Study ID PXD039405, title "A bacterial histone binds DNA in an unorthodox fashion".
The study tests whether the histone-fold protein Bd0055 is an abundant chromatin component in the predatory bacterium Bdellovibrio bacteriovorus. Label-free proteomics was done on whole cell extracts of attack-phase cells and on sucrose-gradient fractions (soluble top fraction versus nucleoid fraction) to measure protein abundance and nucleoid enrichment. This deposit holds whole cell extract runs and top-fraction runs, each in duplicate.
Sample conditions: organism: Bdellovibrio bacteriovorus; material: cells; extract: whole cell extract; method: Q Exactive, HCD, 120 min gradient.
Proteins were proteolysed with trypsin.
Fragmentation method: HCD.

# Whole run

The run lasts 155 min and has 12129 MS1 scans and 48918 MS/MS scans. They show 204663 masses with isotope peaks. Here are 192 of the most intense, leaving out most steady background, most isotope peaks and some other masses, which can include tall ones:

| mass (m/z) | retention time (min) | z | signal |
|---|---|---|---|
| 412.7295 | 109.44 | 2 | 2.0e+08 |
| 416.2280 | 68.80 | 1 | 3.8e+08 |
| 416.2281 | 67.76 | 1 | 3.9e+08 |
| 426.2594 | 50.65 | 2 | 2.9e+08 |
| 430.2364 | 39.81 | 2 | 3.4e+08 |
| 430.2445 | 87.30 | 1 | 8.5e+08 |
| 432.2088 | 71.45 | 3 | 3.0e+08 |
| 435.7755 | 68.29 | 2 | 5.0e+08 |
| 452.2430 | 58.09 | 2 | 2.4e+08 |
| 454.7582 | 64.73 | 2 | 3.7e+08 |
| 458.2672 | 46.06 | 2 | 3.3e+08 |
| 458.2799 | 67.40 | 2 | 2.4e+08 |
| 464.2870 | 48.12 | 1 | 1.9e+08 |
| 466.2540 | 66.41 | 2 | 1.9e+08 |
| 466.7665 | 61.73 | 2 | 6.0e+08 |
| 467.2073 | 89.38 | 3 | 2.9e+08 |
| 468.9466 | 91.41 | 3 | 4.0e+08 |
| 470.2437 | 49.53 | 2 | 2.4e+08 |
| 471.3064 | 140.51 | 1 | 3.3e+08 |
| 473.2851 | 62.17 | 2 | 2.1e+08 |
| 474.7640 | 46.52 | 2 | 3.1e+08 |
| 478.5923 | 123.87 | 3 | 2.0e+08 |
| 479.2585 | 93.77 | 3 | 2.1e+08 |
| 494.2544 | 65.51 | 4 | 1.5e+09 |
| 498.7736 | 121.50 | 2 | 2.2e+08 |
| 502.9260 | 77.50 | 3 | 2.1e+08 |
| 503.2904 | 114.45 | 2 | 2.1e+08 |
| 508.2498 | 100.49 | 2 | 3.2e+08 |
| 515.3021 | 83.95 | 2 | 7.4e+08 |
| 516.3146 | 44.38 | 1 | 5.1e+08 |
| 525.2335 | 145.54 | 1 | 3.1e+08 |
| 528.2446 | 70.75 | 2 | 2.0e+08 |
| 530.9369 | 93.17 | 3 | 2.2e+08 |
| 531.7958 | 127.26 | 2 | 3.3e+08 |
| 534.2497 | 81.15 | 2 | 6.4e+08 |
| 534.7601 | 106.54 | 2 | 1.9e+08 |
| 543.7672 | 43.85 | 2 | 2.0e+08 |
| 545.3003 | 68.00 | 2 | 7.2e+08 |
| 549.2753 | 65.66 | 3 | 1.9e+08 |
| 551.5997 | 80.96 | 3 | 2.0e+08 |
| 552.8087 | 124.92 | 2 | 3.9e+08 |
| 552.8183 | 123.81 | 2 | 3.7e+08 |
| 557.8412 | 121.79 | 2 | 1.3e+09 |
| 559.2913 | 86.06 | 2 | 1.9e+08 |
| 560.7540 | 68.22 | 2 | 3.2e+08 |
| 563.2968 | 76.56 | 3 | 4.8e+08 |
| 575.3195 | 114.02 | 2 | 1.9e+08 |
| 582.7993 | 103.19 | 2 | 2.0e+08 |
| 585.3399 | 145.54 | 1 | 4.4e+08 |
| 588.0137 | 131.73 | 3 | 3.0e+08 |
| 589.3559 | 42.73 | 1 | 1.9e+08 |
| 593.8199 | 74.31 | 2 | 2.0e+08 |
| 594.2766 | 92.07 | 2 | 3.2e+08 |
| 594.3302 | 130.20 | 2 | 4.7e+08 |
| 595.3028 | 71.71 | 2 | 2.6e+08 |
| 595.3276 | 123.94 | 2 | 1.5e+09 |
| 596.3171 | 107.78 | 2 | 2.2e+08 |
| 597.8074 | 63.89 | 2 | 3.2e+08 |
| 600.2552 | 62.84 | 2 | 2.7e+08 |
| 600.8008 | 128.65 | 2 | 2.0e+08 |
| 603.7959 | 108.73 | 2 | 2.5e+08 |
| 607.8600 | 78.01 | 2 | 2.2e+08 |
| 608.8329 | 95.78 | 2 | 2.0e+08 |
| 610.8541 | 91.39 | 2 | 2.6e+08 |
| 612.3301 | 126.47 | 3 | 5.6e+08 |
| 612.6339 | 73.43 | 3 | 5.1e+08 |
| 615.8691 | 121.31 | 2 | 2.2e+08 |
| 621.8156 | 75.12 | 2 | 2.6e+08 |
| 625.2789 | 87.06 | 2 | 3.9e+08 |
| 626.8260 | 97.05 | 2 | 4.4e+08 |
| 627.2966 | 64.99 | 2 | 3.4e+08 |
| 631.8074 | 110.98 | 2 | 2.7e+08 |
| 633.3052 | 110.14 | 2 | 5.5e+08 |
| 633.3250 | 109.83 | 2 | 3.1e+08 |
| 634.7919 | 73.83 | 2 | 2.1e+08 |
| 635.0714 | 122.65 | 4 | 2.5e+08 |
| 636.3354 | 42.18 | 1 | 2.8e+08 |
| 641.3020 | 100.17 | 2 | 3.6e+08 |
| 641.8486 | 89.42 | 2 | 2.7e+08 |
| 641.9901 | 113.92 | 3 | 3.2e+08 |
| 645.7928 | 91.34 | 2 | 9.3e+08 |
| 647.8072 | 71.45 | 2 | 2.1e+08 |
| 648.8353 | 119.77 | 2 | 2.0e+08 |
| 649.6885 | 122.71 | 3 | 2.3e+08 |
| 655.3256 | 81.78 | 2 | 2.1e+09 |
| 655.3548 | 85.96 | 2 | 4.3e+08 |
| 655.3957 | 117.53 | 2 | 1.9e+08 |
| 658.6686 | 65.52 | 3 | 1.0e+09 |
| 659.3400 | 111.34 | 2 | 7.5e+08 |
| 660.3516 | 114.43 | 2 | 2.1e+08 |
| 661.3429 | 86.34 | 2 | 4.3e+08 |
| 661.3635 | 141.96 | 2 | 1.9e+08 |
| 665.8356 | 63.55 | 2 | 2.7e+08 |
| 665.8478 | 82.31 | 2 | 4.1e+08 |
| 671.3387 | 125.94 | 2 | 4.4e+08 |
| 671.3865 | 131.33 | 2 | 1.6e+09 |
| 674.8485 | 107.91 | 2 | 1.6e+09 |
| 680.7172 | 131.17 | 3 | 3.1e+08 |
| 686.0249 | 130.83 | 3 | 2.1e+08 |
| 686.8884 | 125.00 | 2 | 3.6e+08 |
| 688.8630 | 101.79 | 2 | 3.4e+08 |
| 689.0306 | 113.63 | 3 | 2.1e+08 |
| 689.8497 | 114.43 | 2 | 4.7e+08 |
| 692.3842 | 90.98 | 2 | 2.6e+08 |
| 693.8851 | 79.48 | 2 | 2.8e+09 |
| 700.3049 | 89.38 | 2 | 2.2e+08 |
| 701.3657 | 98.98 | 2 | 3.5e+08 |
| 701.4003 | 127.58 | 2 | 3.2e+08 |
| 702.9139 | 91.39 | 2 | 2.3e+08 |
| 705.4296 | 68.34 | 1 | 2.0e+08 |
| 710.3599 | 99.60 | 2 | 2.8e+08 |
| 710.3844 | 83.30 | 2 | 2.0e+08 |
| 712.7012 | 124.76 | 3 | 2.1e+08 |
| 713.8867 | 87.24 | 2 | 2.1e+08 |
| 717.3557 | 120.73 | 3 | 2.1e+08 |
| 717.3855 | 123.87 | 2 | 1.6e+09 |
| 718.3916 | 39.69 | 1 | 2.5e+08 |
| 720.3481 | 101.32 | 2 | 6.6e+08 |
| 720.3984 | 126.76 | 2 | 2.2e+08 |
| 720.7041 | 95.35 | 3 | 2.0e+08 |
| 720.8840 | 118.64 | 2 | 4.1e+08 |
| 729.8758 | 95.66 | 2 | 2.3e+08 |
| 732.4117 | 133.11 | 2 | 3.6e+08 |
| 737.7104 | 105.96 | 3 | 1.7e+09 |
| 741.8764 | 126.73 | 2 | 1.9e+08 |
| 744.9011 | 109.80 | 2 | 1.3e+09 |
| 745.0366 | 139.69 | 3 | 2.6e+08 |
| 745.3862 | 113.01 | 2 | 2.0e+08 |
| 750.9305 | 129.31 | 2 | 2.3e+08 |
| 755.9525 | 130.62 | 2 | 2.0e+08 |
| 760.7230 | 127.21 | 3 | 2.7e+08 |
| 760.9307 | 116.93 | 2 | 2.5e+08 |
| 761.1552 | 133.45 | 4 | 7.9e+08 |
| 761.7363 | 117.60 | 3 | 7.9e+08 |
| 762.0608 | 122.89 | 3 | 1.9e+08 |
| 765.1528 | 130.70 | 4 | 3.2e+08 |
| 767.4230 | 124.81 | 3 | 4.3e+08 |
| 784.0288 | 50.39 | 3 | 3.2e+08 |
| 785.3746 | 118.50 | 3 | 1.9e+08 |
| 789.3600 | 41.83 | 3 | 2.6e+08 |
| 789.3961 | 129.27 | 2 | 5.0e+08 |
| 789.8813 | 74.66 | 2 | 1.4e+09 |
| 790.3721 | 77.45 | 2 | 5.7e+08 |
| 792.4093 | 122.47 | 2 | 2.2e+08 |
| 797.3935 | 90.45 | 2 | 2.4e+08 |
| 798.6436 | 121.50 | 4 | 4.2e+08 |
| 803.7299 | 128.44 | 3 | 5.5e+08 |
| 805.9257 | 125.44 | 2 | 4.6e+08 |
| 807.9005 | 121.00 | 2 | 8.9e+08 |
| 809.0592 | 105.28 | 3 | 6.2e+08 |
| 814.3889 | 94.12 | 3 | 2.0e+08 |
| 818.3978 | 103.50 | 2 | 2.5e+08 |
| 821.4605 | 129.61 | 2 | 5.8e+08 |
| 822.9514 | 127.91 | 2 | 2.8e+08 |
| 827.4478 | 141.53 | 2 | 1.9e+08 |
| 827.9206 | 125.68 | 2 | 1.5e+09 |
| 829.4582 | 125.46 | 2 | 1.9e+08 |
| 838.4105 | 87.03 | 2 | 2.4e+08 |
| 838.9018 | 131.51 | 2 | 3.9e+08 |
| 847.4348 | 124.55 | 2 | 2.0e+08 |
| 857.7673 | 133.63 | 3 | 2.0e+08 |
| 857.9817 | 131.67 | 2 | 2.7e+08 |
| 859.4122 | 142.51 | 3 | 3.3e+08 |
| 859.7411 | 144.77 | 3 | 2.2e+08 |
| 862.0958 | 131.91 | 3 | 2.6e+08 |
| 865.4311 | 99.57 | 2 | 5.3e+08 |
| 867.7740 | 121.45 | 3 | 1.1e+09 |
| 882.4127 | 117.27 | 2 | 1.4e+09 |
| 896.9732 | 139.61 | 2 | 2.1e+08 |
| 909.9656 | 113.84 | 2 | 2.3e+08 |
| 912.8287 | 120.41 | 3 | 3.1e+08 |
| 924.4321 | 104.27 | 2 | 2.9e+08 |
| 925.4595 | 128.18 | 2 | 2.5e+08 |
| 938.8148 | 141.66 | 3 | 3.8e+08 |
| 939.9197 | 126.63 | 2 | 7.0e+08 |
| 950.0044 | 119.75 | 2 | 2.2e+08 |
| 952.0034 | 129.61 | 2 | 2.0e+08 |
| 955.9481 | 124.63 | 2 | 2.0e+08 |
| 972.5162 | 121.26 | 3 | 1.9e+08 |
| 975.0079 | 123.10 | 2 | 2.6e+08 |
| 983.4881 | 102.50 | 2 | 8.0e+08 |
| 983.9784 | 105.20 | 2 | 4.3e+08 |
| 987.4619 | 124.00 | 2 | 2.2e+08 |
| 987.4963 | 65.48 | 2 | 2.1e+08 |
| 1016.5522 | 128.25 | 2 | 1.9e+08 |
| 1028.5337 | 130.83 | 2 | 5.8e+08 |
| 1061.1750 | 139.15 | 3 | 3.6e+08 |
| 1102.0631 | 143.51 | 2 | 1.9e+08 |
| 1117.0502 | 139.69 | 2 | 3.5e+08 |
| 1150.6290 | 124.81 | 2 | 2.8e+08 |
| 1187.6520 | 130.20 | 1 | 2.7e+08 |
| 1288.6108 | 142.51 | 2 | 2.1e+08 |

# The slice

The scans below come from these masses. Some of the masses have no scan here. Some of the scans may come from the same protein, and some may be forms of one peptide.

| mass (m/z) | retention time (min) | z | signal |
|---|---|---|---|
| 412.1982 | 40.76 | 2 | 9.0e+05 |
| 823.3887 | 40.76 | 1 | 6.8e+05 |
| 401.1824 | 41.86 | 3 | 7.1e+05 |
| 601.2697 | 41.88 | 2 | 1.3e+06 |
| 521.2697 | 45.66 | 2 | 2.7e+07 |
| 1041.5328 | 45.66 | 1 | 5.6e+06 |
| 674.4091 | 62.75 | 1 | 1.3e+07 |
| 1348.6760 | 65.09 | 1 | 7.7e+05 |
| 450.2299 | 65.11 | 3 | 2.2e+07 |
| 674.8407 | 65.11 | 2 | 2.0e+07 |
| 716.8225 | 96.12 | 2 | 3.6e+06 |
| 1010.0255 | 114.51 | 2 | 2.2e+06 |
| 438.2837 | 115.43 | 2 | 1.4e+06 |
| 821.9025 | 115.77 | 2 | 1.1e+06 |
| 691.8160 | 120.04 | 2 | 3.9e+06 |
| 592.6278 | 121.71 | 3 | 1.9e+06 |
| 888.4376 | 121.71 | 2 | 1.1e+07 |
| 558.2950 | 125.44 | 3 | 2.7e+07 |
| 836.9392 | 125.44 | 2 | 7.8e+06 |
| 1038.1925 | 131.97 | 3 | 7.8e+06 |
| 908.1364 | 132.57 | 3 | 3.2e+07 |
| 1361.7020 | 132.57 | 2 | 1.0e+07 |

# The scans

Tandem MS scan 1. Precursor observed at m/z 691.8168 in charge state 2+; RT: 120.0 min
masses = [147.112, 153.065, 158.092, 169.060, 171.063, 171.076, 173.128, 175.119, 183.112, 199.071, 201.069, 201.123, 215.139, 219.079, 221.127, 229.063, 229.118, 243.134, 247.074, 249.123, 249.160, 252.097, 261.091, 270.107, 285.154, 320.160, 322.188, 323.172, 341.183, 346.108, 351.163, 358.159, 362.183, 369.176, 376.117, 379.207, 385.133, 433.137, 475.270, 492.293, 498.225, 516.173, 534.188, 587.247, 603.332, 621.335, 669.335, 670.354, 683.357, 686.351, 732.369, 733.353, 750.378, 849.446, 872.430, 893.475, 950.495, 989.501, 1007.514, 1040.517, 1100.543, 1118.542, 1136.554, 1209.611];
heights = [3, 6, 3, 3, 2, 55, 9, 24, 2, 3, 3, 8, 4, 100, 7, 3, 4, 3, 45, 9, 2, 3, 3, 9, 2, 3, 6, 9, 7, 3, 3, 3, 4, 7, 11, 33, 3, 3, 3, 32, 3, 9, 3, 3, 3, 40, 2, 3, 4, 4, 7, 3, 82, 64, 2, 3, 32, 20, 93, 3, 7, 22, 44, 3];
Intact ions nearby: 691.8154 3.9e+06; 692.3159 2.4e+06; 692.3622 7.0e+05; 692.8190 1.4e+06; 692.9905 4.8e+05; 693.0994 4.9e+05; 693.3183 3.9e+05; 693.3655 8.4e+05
Interpretation: DMEGTVEEIGFR [0.99]
Annotation:
a2 219.079
y9 1007.514
y6 750.378
y7 849.446
b2 247.074
y10 1136.554
y5 621.335
y3 379.207
y4 492.293
y8 950.495
y1 175.119
y10-H2O 1118.542
y9-H2O 989.501
b3 376.117
b5-H2O 516.173
internal-TV-CO 173.128
internal-TV 201.123
y6-H2O 732.369
y2 322.188
internal-EI-CO 215.139
y3-NH3 362.183
internal-VE 229.118
b4 433.137
internal-EI 243.134
internal-ME 261.091
b2-H2O 229.063
y6-NH3 733.353
b5 534.188
y1-NH3 158.092
y4-NH3 475.270
internal-VEE 358.159
internal-TV-H2O 183.112

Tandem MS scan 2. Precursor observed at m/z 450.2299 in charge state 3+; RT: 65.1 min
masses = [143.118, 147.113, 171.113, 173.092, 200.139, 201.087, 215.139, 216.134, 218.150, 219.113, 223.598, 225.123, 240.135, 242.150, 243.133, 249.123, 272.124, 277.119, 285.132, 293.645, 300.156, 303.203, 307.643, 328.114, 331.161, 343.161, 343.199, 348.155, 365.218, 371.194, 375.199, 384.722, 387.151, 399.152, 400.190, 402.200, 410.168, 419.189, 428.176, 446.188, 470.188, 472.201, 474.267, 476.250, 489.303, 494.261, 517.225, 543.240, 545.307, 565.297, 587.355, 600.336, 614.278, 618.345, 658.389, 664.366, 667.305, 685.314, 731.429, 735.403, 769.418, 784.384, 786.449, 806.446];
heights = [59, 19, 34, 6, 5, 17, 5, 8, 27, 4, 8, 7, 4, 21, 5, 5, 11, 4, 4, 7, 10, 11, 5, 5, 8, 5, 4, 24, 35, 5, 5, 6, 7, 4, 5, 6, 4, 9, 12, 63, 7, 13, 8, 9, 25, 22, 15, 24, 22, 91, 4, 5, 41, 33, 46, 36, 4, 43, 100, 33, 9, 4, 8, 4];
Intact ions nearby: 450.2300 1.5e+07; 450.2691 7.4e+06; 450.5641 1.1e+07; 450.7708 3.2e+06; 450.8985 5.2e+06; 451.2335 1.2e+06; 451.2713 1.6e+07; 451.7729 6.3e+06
Interpretation: SKDDPAAVAEFAK [0.99]
Annotation:
y5 565.297
b4 446.188
internal-AV-CO 143.118
b7 685.314
b6 614.278
y6 664.366
y3 365.218
internal-AV 171.113
y7 735.403
y2 218.150
b5 543.240
internal-AEF 348.155
y4 494.261
internal-AAV 242.150
y1 147.113
internal-AE 201.087
b4-H2O 428.176
b5^2 272.124
internal-VAE 300.156
internal-AEFA 419.189
y4-H2O 476.250
b3 331.161
b2 216.134
b4^2 223.598
internal-AE-CO 173.092
b7^2 343.161
internal-DDP 328.114
internal-EF-CO 249.123
b6^2 307.643
internal-AVAE 371.194
y2-H2O 200.139
internal-DDPA 399.152
b7-H2O 667.305
b8 784.384
y8 806.446
internal-PAA 240.135
internal-FA 219.113
internal-EF 277.119

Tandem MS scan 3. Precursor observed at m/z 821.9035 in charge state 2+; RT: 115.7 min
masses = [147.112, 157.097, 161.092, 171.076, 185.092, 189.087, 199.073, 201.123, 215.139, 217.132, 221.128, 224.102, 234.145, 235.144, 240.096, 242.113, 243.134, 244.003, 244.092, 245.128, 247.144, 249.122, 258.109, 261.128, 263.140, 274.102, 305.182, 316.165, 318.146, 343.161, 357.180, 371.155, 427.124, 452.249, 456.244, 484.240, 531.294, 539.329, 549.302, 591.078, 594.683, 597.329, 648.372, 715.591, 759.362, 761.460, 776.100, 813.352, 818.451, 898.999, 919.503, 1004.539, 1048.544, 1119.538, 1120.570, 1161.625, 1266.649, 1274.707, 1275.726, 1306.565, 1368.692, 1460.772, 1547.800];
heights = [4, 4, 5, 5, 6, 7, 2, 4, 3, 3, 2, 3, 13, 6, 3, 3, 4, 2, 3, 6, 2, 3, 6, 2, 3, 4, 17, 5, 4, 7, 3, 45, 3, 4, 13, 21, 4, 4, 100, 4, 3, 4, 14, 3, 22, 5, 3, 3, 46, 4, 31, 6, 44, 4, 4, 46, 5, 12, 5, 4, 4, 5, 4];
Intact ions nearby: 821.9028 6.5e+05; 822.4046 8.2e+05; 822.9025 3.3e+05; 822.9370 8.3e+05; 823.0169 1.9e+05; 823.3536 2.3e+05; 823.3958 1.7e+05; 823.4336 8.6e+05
Interpretation: TSSTFDDQLVPFASK [0.99]
Annotation:
y5 549.302
y3 305.182
y6 648.372
internal-DQLV 456.244
y2 234.145
b2 189.087
b3-H2O 258.109
y9 1004.539
y11 1266.649
y7 761.460
internal-PFA 316.165
b2-H2O 171.076
a2 161.092
y5-H2O 531.294
y1 147.112
y4 452.249

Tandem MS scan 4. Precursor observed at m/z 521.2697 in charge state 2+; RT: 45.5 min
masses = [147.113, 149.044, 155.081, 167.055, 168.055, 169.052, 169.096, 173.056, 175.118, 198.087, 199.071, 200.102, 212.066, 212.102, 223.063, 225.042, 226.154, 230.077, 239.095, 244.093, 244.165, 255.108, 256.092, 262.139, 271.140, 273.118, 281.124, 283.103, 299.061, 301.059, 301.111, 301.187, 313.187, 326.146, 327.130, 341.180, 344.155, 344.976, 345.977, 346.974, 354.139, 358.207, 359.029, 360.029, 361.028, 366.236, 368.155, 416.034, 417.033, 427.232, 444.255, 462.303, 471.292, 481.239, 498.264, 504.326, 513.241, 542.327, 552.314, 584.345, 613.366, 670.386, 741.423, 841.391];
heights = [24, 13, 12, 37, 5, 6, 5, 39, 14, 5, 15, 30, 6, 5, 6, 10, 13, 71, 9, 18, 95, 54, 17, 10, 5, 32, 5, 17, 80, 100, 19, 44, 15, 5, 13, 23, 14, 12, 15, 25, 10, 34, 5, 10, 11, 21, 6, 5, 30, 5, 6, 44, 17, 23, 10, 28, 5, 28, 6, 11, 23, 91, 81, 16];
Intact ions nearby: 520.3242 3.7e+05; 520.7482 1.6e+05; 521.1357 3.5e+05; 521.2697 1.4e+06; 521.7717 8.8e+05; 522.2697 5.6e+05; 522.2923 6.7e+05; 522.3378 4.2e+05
Interpretation: GDGAAGAALNPK [0.99]
Annotation:
y2 244.165
y7 670.386
y8 741.423
b3 230.077
b2 173.056
y3 358.207
a4 273.118
internal-GAA 200.102
y5 542.327
y1 147.113
y3-NH3 341.180
y6 613.366
b4 301.111
internal-DGA 244.093
b4-H2O 283.103
y4 471.292
internal-GAAL 313.187
y2-H2O 226.154
b5-H2O 354.139
b3-H2O 212.066
internal-AAGA 271.140

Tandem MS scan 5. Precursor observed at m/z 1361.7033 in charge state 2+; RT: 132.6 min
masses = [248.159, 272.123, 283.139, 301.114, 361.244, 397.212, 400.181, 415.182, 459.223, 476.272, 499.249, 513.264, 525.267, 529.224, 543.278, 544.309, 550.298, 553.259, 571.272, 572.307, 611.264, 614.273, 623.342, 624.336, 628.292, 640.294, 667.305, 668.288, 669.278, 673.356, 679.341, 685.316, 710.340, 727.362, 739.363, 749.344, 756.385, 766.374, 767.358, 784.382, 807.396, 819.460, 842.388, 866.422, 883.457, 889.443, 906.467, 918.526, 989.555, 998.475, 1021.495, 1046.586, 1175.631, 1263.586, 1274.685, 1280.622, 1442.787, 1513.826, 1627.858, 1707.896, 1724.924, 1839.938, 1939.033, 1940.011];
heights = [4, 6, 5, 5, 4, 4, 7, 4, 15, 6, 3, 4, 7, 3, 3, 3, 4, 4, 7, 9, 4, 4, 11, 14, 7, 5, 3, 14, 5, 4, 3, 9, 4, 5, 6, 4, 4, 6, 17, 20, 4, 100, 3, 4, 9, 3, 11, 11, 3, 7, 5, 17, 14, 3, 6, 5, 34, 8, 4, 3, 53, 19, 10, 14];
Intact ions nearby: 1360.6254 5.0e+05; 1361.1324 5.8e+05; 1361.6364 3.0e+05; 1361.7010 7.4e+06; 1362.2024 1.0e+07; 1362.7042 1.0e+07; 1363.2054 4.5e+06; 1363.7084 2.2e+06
Interpretation: GVDLGENVVDPNAPAVEGAVPVFDITK [0.99]
Annotation:
y7 819.460
y17 1724.924
y14 1442.787
b8 784.382
y18 1839.938
b8-NH3 767.358
y10 1046.586
internal-PVFD 459.223
b7-NH3 668.288
y11 1175.631
y8 918.526
y5 623.342
y19 1939.033
b7 685.316
internal-PVFDI 572.307
b9 883.457
y15 1513.826
internal-GENV 400.181
b10 998.475
internal-PAVEGA 525.267
b6 571.272
y4 476.272
b3 272.123
b8-H2O 766.374
y12 1274.685
b13 1280.622
internal-PNA 283.139
internal-GEN 301.114
b9-NH3 866.422
internal-PNAPAV 550.298
y2 248.159
y16 1627.858
y3 361.244
a8 756.385
internal-PVFDIT 673.356
b6-H2O 553.259
internal-DLGE 415.182
y9 989.555
a6 543.278
y17-NH3 1707.896
b13-NH3 1263.586
b7-H2O 667.305

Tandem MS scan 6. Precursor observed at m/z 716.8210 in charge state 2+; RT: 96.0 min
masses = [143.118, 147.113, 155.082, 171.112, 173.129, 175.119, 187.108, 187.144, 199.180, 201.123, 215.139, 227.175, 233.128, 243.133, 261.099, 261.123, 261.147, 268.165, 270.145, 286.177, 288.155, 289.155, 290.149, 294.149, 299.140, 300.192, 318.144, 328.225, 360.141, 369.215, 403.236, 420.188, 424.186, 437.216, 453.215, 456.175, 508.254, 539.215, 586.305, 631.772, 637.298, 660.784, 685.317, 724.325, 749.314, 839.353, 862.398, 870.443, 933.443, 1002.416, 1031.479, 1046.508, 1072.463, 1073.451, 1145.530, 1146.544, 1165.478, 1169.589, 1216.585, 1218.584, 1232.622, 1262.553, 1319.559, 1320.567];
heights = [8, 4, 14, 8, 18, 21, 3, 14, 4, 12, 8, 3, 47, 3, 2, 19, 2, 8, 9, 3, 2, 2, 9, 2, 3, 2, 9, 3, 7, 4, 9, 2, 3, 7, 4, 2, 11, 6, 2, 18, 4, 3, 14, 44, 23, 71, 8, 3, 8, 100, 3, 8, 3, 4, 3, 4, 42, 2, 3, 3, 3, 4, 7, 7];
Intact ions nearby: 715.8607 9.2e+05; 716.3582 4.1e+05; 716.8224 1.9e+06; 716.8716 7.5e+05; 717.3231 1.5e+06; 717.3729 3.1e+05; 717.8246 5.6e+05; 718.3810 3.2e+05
Interpretation: LGPYYDSEAFDR [0.99]
Annotation:
y8 1002.416
y7 839.353
internal-PY-CO 233.128
y6 724.325
y9 1165.478
y1 175.119
internal-PY 261.123
y10^2 631.772
internal-GP 155.082
y4 508.254
internal-GPY 318.144
y2 290.149
b3 268.165
b2 171.112
a2 143.118
y11 M+1 1320.567
y3 437.216
y11 1319.559
internal-PYYD 539.215
y5 637.298
y10 1262.553
internal-PYY 424.186
y7^2 420.188

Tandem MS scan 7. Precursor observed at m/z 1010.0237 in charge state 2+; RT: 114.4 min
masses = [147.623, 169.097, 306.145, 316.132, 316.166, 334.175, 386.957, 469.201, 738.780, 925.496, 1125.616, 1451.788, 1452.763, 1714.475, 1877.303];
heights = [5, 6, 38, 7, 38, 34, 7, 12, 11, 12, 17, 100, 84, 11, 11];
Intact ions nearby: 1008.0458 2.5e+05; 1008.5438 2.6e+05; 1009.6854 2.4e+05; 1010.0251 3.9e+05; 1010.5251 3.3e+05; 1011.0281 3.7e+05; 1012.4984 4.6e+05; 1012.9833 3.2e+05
Interpretation: VSFAYPTQTVYSQVTTVK [0.60]
Annotation:
y13 1451.788
internal-SFA 306.145
b3-H2O 316.166
b3 334.175
y10 1125.616
y8 925.496
b2-H2O 169.097

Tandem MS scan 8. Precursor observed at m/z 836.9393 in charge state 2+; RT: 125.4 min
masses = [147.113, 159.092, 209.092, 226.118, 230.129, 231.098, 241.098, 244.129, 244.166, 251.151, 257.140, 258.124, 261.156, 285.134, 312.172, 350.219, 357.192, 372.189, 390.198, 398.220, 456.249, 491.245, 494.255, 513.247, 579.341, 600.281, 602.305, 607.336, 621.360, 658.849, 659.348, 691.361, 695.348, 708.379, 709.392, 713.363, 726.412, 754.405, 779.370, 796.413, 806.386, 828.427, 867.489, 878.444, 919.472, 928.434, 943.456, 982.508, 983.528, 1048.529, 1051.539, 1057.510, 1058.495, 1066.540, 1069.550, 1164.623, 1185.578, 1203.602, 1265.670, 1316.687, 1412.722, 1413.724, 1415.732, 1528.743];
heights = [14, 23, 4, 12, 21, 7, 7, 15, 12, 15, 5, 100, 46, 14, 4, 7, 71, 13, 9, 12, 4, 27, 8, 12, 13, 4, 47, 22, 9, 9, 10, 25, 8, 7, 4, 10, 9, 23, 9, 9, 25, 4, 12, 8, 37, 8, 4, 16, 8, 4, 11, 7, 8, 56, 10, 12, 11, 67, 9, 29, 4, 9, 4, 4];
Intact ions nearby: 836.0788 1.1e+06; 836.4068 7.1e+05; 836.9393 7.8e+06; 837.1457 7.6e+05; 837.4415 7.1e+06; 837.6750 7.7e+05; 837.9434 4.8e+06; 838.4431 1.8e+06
Interpretation: WAVIHFIDSITENK [0.99]
Annotation:
b2 258.124
b3 357.192
y10 1203.602
y9 1066.540
y10^2 602.305
y2 261.156
y8 919.472
y11 1316.687
y4 491.245
y7 806.386
y6 691.361
b6 754.405
imm. W 159.092
b5 607.336
a2 230.129
b8 982.508
internal-IH 251.151
y2-NH3 244.129
y1 147.113
internal-HF 285.134
a5 579.341
y3-H2O 372.189
b10-H2O 1164.623
b7 867.489
internal-IHF 398.220
internal-HFID 513.247
b9-H2O 1051.539
y10-H2O 1185.578
b9 1069.550
y11^2 M+1 659.348
y11^2 658.849
b11-H2O 1265.670
y3 390.198
a6 726.412
internal-VIH 350.219
y12^2 708.379
internal-TE 231.098
internal-HF-CO 257.140
y9-H2O 1048.529
b12 1412.722
precursor-NH3^2 828.427

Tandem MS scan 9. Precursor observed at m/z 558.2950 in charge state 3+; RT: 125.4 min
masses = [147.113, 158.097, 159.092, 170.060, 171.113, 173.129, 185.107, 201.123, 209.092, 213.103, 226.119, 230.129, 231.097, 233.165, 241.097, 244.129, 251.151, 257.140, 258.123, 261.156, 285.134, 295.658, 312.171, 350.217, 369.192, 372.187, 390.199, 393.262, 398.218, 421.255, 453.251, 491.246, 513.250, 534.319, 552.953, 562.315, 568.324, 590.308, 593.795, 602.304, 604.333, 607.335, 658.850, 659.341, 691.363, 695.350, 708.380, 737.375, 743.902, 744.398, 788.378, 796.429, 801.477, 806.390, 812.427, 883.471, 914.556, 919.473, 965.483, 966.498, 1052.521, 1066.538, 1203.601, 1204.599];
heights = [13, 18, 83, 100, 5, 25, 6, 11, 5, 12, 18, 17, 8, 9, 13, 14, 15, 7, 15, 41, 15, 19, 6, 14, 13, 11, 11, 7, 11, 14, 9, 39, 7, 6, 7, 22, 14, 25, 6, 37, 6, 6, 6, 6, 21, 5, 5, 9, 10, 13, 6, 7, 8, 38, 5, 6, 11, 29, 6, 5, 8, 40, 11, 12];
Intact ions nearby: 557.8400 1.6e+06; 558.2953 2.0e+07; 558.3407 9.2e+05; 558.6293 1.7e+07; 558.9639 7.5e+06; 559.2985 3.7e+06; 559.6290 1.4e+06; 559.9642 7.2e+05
Same neutral mass as scan 8, in a different charge state and at about the same time. Recurring here: scan 8's y6, y7, y8, y9, y10, y10^2, y11^2 and y12^2.
Interpretation: WAVIHFIDSITENK [0.99]
Annotation:
imm. W 159.092
y2 261.156
y9 1066.538
y4 491.246
y7 806.390
y10^2 602.304
y8 919.473
internal-SI-CO 173.129
y6 691.363
a2 230.129
internal-HF 285.134
b2 258.123
internal-IH 251.151
y2-NH3 244.129
internal-AVIH 421.255
internal-VIH 350.217
y13^2 M+1 744.398
y1 147.113
y10 M+1 1204.599
internal-IHF 398.218
y10 1203.601
y3 390.199
y3-H2O 372.187
internal-SI 201.123
y13^2 743.902
internal-TE 231.097
internal-HF-CO 257.140
internal-HFID 513.250
y5 604.333
y7-H2O 788.378
y10-NH3^2 593.795
b5 607.335
y11^2 658.850
internal-AV 171.113
y12^2 708.380

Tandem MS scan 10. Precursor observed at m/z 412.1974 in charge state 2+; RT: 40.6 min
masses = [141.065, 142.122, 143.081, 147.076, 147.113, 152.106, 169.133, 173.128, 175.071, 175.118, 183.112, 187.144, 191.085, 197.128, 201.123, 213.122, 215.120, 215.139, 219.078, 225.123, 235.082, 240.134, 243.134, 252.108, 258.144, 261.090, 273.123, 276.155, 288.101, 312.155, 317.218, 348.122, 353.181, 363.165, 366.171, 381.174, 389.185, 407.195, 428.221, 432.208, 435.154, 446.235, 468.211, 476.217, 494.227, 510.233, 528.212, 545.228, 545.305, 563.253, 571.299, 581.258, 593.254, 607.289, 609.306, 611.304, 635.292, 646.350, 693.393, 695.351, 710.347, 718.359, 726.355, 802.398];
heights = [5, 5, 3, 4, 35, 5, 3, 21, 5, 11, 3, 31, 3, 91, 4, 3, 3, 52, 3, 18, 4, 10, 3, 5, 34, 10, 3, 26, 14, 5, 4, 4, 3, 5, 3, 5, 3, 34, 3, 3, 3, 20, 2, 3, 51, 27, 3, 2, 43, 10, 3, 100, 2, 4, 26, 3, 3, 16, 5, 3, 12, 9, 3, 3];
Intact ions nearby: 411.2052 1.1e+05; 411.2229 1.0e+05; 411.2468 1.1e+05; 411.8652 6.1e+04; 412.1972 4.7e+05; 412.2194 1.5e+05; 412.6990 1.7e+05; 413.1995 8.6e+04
Interpretation: ELSSMEK [0.99]
Annotation:
y5 581.258
a2 215.139
y4 494.227
y1 147.113
y2-H2O 258.144
y3 407.195
y2 276.155
internal-LS-CO 173.128
b2-H2O 225.123
y5-H2O 563.253
internal-ME 261.090
internal-SS 175.071
b3-H2O 312.155
internal-LS 201.123
internal-SS-CO 147.076
internal-SME 348.122
internal-LS-H2O 183.112
internal-SM-CO 191.085
y3-H2O 389.185
y4-H2O 476.217
internal-SM 219.078
internal-SSME 435.154
b2 243.134

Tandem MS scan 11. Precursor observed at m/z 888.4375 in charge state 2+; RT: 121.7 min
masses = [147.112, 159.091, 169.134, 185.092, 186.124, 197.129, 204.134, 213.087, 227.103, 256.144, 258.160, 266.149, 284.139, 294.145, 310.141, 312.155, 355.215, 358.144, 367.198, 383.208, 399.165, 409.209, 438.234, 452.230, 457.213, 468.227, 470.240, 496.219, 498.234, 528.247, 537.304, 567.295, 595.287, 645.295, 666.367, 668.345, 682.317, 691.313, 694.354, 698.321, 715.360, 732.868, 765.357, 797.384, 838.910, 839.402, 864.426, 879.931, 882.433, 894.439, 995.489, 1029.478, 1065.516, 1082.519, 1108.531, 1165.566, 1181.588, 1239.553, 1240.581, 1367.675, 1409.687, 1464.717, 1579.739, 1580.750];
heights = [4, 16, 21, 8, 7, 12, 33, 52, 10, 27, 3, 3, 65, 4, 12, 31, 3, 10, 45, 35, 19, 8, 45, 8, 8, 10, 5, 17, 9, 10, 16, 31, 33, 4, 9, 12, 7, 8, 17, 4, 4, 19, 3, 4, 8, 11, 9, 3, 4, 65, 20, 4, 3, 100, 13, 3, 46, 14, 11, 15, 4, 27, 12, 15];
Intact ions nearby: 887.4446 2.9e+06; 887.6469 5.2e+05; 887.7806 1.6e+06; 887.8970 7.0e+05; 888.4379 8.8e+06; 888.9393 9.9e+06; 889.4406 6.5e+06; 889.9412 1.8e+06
Interpretation: VPDPWVSTPEMVAYGK [0.99]
Annotation:
y10 1082.519
y8 894.439
internal-PW 284.139
internal-PD 213.087
y11 1181.588
y4 438.234
y3 367.198
internal-PWV 383.208
y2 204.134
b5 595.287
b3 312.155
a5 567.295
internal-PW-CO 256.144
y13 1464.717
a2 169.134
y9 995.489
y13^2 732.868
internal-DPW 399.165
b6 694.354
internal-PDPW 496.219
imm. W 159.091
y5 537.304
y12 1367.675
y14 M+1 1580.750
b10 1108.531
y14 1579.739
internal-PDP 310.141
y6 668.345
b2 197.129
internal-PEMVA 528.247
internal-PEM 358.144
internal-PE 227.103
b8-H2O 864.426
internal-DPWV 498.234
internal-PEMV 457.213
internal-PEMVAY 691.313
y15^2 838.910
b4 409.209
internal-PD-CO 185.092
internal-PDPWVS 682.317
y2-H2O 186.124
internal-PWVS 470.240
y1 147.112
b3-H2O 294.145
y7 797.384
b8 882.433
b13 1409.687
precursor-NH3^2 879.931

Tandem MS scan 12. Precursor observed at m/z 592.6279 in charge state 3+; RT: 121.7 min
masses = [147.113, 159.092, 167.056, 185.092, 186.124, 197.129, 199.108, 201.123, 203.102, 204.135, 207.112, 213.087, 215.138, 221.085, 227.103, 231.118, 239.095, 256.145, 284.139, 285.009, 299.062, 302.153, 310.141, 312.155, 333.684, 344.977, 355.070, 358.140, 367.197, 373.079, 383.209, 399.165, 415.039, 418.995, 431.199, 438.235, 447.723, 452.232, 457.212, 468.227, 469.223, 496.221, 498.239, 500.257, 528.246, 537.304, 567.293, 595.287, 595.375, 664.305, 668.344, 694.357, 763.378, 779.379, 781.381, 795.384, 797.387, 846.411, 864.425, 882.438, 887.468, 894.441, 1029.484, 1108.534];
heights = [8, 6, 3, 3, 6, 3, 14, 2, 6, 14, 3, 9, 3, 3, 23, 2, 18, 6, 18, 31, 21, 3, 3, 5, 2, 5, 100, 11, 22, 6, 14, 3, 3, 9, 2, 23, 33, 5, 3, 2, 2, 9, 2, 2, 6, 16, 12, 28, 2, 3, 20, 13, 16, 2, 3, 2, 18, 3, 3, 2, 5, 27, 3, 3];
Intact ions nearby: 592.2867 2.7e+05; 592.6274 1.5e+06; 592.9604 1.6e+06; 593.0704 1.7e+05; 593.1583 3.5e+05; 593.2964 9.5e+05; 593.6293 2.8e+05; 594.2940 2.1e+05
Same neutral mass as scan 11, at another charge and at about the same time. The peaks in common include that scan's y1, y2, y3, y4, y5, y6, y7 and y8.
Interpretation: VPDPWVSTPEMVAYGK [0.99]
Annotation:
y8^2 447.723
b5 595.287
y8 894.441
internal-PE 227.103
y4 438.235
y3 367.197
y6 668.344
y7 797.387
internal-PW 284.139
y5 537.304
b7-H2O 763.378
internal-TP 199.108
y2 204.135
internal-PWV 383.209
b6 694.357
a5 567.293
internal-PEM 358.140
internal-PDPW 496.221
internal-PD 213.087
y1 147.113
internal-PW-CO 256.145
y2-H2O 186.124
imm. W 159.092
internal-PEMVA 528.246
b3 312.155
b10 1108.534
internal-PD-CO 185.092
b8-H2O 864.425
internal-PEMV 457.212
internal-MVA 302.153
internal-PDP 310.141
internal-DPW 399.165
b2 197.129
b7 781.381
y7-H2O 779.379
b8 882.438
internal-EMVA 431.199
internal-DPWV 498.239
internal-MV 231.118

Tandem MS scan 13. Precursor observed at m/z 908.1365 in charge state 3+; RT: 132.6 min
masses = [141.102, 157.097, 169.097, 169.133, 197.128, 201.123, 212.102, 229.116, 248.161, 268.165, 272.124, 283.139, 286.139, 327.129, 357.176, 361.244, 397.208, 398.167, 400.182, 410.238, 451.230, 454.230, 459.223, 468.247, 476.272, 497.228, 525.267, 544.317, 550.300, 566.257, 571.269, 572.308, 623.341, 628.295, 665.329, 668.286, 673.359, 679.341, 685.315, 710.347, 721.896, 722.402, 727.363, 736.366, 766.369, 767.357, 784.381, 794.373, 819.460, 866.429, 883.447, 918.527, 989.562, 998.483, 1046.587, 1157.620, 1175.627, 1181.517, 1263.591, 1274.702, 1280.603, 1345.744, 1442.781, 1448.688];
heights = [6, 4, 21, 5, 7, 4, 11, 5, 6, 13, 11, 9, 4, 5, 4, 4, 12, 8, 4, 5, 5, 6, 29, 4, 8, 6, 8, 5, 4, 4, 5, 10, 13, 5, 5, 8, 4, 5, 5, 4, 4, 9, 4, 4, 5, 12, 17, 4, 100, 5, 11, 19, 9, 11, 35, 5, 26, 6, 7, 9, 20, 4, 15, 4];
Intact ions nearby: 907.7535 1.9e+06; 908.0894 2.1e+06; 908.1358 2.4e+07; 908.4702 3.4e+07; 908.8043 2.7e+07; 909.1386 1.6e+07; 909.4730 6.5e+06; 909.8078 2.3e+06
Same neutral mass as scan 5, in a different charge state and at about the same time. The peaks in common include scan 5's y5, y7, y8, y9, y10, y11, y12 and y14.
Interpretation: GVDLGENVVDPNAPAVEGAVPVFDITK [0.99]
Annotation:
y7 819.460
y10 1046.587
internal-PVFD 459.223
y11 1175.627
internal-AP 169.097
b13 1280.603
y8 918.527
b8 784.381
y14 1442.781
y5 623.341
internal-PAV 268.165
b8-NH3 767.357
internal-PAVE 397.208
internal-PN 212.102
b3 272.124
b10 998.483
b9 883.447
internal-PVFDI 572.308
internal-PNA 283.139
y12 1274.702
y6 722.402
y9 989.562
internal-DPNA 398.167
y4 476.272
internal-PAVEGA 525.267
b7-NH3 668.286
b13-NH3 1263.591
internal-VP 197.128
internal-AP-CO 141.102
internal-PAVEG 454.230
y2 248.161
internal-VP-CO 169.133
b9-NH3 866.429
b7 685.315
internal-DL 229.116
b6 571.269
internal-DPN 327.129
y7^2 410.238
b8-H2O 766.369
internal-PNAPA 451.230
y11-H2O 1157.620
y13 1345.744
internal-DLG 286.139
internal-AVEG 357.176
y13^2 673.359
y3 361.244
internal-PNAPAV 550.300
internal-GENV 400.182
b15 1448.688
internal-DL-CO 201.123
y14^2 721.896
b2 157.097

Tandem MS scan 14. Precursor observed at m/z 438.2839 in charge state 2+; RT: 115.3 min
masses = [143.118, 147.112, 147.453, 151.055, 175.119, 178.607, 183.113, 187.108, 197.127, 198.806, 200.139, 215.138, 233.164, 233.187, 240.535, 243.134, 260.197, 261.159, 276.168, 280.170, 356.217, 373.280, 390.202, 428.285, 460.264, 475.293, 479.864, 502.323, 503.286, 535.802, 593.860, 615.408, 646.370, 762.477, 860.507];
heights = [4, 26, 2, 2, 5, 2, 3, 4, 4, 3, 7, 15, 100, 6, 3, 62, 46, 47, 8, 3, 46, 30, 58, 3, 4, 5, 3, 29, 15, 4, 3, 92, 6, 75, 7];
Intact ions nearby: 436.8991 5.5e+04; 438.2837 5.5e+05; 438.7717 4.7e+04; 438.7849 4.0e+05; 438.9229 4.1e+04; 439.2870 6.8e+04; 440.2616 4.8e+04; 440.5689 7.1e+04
Interpretation: IFIEILK [0.99]
Annotation:
a2 233.164
y5 615.408
y6 762.477
internal-IE 243.134
internal-FIE 390.202
b2 261.159
internal-IEI 356.217
y2 260.197
y3 373.280
y4 502.323
y1 147.112
internal-IE-CO 215.138
b4 503.286
a4 475.293

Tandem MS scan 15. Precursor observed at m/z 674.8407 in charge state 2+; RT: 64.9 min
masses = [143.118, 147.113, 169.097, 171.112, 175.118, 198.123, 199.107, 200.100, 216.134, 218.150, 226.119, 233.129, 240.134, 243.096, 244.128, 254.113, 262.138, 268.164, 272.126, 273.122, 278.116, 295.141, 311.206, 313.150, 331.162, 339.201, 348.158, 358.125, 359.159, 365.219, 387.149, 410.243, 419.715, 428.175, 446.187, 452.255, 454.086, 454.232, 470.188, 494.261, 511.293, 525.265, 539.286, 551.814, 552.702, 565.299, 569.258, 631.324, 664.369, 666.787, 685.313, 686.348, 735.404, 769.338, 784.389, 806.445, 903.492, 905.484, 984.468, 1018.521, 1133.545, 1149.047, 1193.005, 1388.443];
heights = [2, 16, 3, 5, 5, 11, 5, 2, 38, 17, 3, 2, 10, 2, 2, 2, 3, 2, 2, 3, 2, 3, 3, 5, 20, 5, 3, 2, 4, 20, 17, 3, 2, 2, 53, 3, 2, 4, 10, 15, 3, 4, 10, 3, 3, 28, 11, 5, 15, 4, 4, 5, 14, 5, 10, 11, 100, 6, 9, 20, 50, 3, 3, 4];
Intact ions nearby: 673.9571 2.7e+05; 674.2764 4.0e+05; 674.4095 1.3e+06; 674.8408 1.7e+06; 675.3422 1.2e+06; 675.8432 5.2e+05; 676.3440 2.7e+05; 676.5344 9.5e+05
The same neutral mass as scan 2, at another charge and at about the same time. Shared peaks include that scan's y1, y2, y3, y4, y5, y6, y7 and y8.
Interpretation: SKDDPAAVAEFAK [0.99]
Annotation:
y9 903.492
b4 446.187
y11 1133.545
b2 216.134
y5 565.299
b3 331.162
y10 1018.521
y3 365.219
y2 218.150
y1 147.113
y6 664.369
y4 494.261
y7 735.404
y8 806.445
b2-H2O 198.123
b8 784.389
internal-PAAVAE 539.286
internal-PAA 240.134
b10 984.468
b3-H2O 313.150
b2-NH3 199.107
internal-PAAV 339.201
internal-AV 171.112
y12^2 631.324
internal-KDD 359.159
b7 685.313
internal-PAAVA 410.243
y9^2 452.255
internal-AEF 348.158
internal-PA 169.097
b4-H2O 428.175
internal-AV-CO 143.118
internal-KD 244.128

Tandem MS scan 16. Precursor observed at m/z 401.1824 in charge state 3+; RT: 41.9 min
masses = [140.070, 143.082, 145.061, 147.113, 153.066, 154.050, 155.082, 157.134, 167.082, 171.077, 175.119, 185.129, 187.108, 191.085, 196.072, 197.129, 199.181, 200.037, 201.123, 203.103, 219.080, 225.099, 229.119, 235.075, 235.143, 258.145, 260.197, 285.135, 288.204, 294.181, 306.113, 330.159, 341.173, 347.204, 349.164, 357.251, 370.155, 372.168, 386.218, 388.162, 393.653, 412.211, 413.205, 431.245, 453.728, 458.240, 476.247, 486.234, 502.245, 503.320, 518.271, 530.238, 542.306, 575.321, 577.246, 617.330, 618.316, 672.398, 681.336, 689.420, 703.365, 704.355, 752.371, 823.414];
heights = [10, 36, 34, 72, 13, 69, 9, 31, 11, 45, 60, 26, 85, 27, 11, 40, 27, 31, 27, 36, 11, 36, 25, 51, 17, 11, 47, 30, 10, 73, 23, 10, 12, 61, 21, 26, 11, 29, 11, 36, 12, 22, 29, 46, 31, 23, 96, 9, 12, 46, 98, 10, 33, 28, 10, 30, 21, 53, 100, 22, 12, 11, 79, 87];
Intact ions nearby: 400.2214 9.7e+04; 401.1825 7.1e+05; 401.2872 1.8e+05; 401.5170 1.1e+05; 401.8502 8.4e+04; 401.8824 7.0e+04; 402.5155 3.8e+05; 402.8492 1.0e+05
Interpretation: GSSM[Oxidation]AAYSHFK [0.99]
Annotation:
y5 681.336
y4 518.271
y7 823.414
y6 752.371
y2 294.181
y1 147.113
y3 431.245
internal-YSH 388.162
b2 145.061
internal-SHF 372.168
internal-SM[Oxidation]A 306.113
y7^2 412.211
y5^2 341.173

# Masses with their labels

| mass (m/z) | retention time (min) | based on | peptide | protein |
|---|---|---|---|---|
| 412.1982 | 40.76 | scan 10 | ELSSMEK | Mechanosensitive ion channel protein MscS (Q6MJS4) |
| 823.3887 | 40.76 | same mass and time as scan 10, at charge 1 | ELSSMEK | Mechanosensitive ion channel protein MscS (Q6MJS4) |
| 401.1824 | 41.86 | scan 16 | GSSM[Oxidation]AAYSHFK | Cytochrome c domain-containing protein (Q6MR17) |
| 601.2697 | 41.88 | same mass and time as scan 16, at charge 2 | GSSM[Oxidation]AAYSHFK | Cytochrome c domain-containing protein (Q6MR17) |
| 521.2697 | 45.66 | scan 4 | GDGAAGAALNPK | Cytochrome c domain-containing protein (Q6MR17) |
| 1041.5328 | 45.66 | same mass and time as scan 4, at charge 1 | GDGAAGAALNPK | Cytochrome c domain-containing protein (Q6MR17) |
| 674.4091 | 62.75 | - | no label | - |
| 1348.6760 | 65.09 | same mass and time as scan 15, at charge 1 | SKDDPAAVAEFAK | Cytochrome c domain-containing protein (Q6MR17) |
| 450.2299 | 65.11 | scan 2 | SKDDPAAVAEFAK | Cytochrome c domain-containing protein (Q6MR17) |
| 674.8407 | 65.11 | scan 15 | SKDDPAAVAEFAK | Cytochrome c domain-containing protein (Q6MR17) |
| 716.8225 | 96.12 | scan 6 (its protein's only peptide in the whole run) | LGPYYDSEAFDR | iucB (rests on one peptide) |
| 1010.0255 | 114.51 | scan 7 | VSFAYPTQTVYSQVTTVK (uncertain) | Mechanosensitive ion channel protein MscS (Q6MJS4), if the peptide is right |
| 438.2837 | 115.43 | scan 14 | IFIEILK | Mechanosensitive ion channel protein MscS (Q6MJS4) |
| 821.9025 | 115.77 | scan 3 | TSSTFDDQLVPFASK | Mechanosensitive ion channel protein MscS (Q6MJS4) |
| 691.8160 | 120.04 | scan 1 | DMEGTVEEIGFR | Mechanosensitive ion channel protein MscS (Q6MJS4) |
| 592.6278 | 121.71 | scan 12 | VPDPWVSTPEMVAYGK | Cytochrome c domain-containing protein (Q6MR17) |
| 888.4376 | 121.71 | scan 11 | VPDPWVSTPEMVAYGK | Cytochrome c domain-containing protein (Q6MR17) |
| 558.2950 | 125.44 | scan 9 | WAVIHFIDSITENK | Cytochrome c domain-containing protein (Q6MR17) |
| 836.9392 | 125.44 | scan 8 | WAVIHFIDSITENK | Cytochrome c domain-containing protein (Q6MR17) |
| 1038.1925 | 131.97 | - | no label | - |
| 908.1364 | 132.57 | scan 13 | GVDLGENVVDPNAPAVEGAVPVFDITK | Cytochrome c domain-containing protein (Q6MR17) |
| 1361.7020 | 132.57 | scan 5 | GVDLGENVVDPNAPAVEGAVPVFDITK | Cytochrome c domain-containing protein (Q6MR17) |

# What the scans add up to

- Scans 1, 3, 10 and 14: 4 peptides of Mechanosensitive ion channel protein MscS (Bd2695, Q6MJS4). These scans cover residues 3-9, 149-163, 232-243 and 350-356 of its 380 residues. Scan 7 may belong here too.
- Scans 2, 4, 5, 8, 9, 11, 12, 13, 15 and 16: 6 peptides of Cytochrome c domain-containing protein (Bd0284, Q6MR17). These scans cover residues 36-78, 95-106, 134-144 and 149-175 of its 178 residues.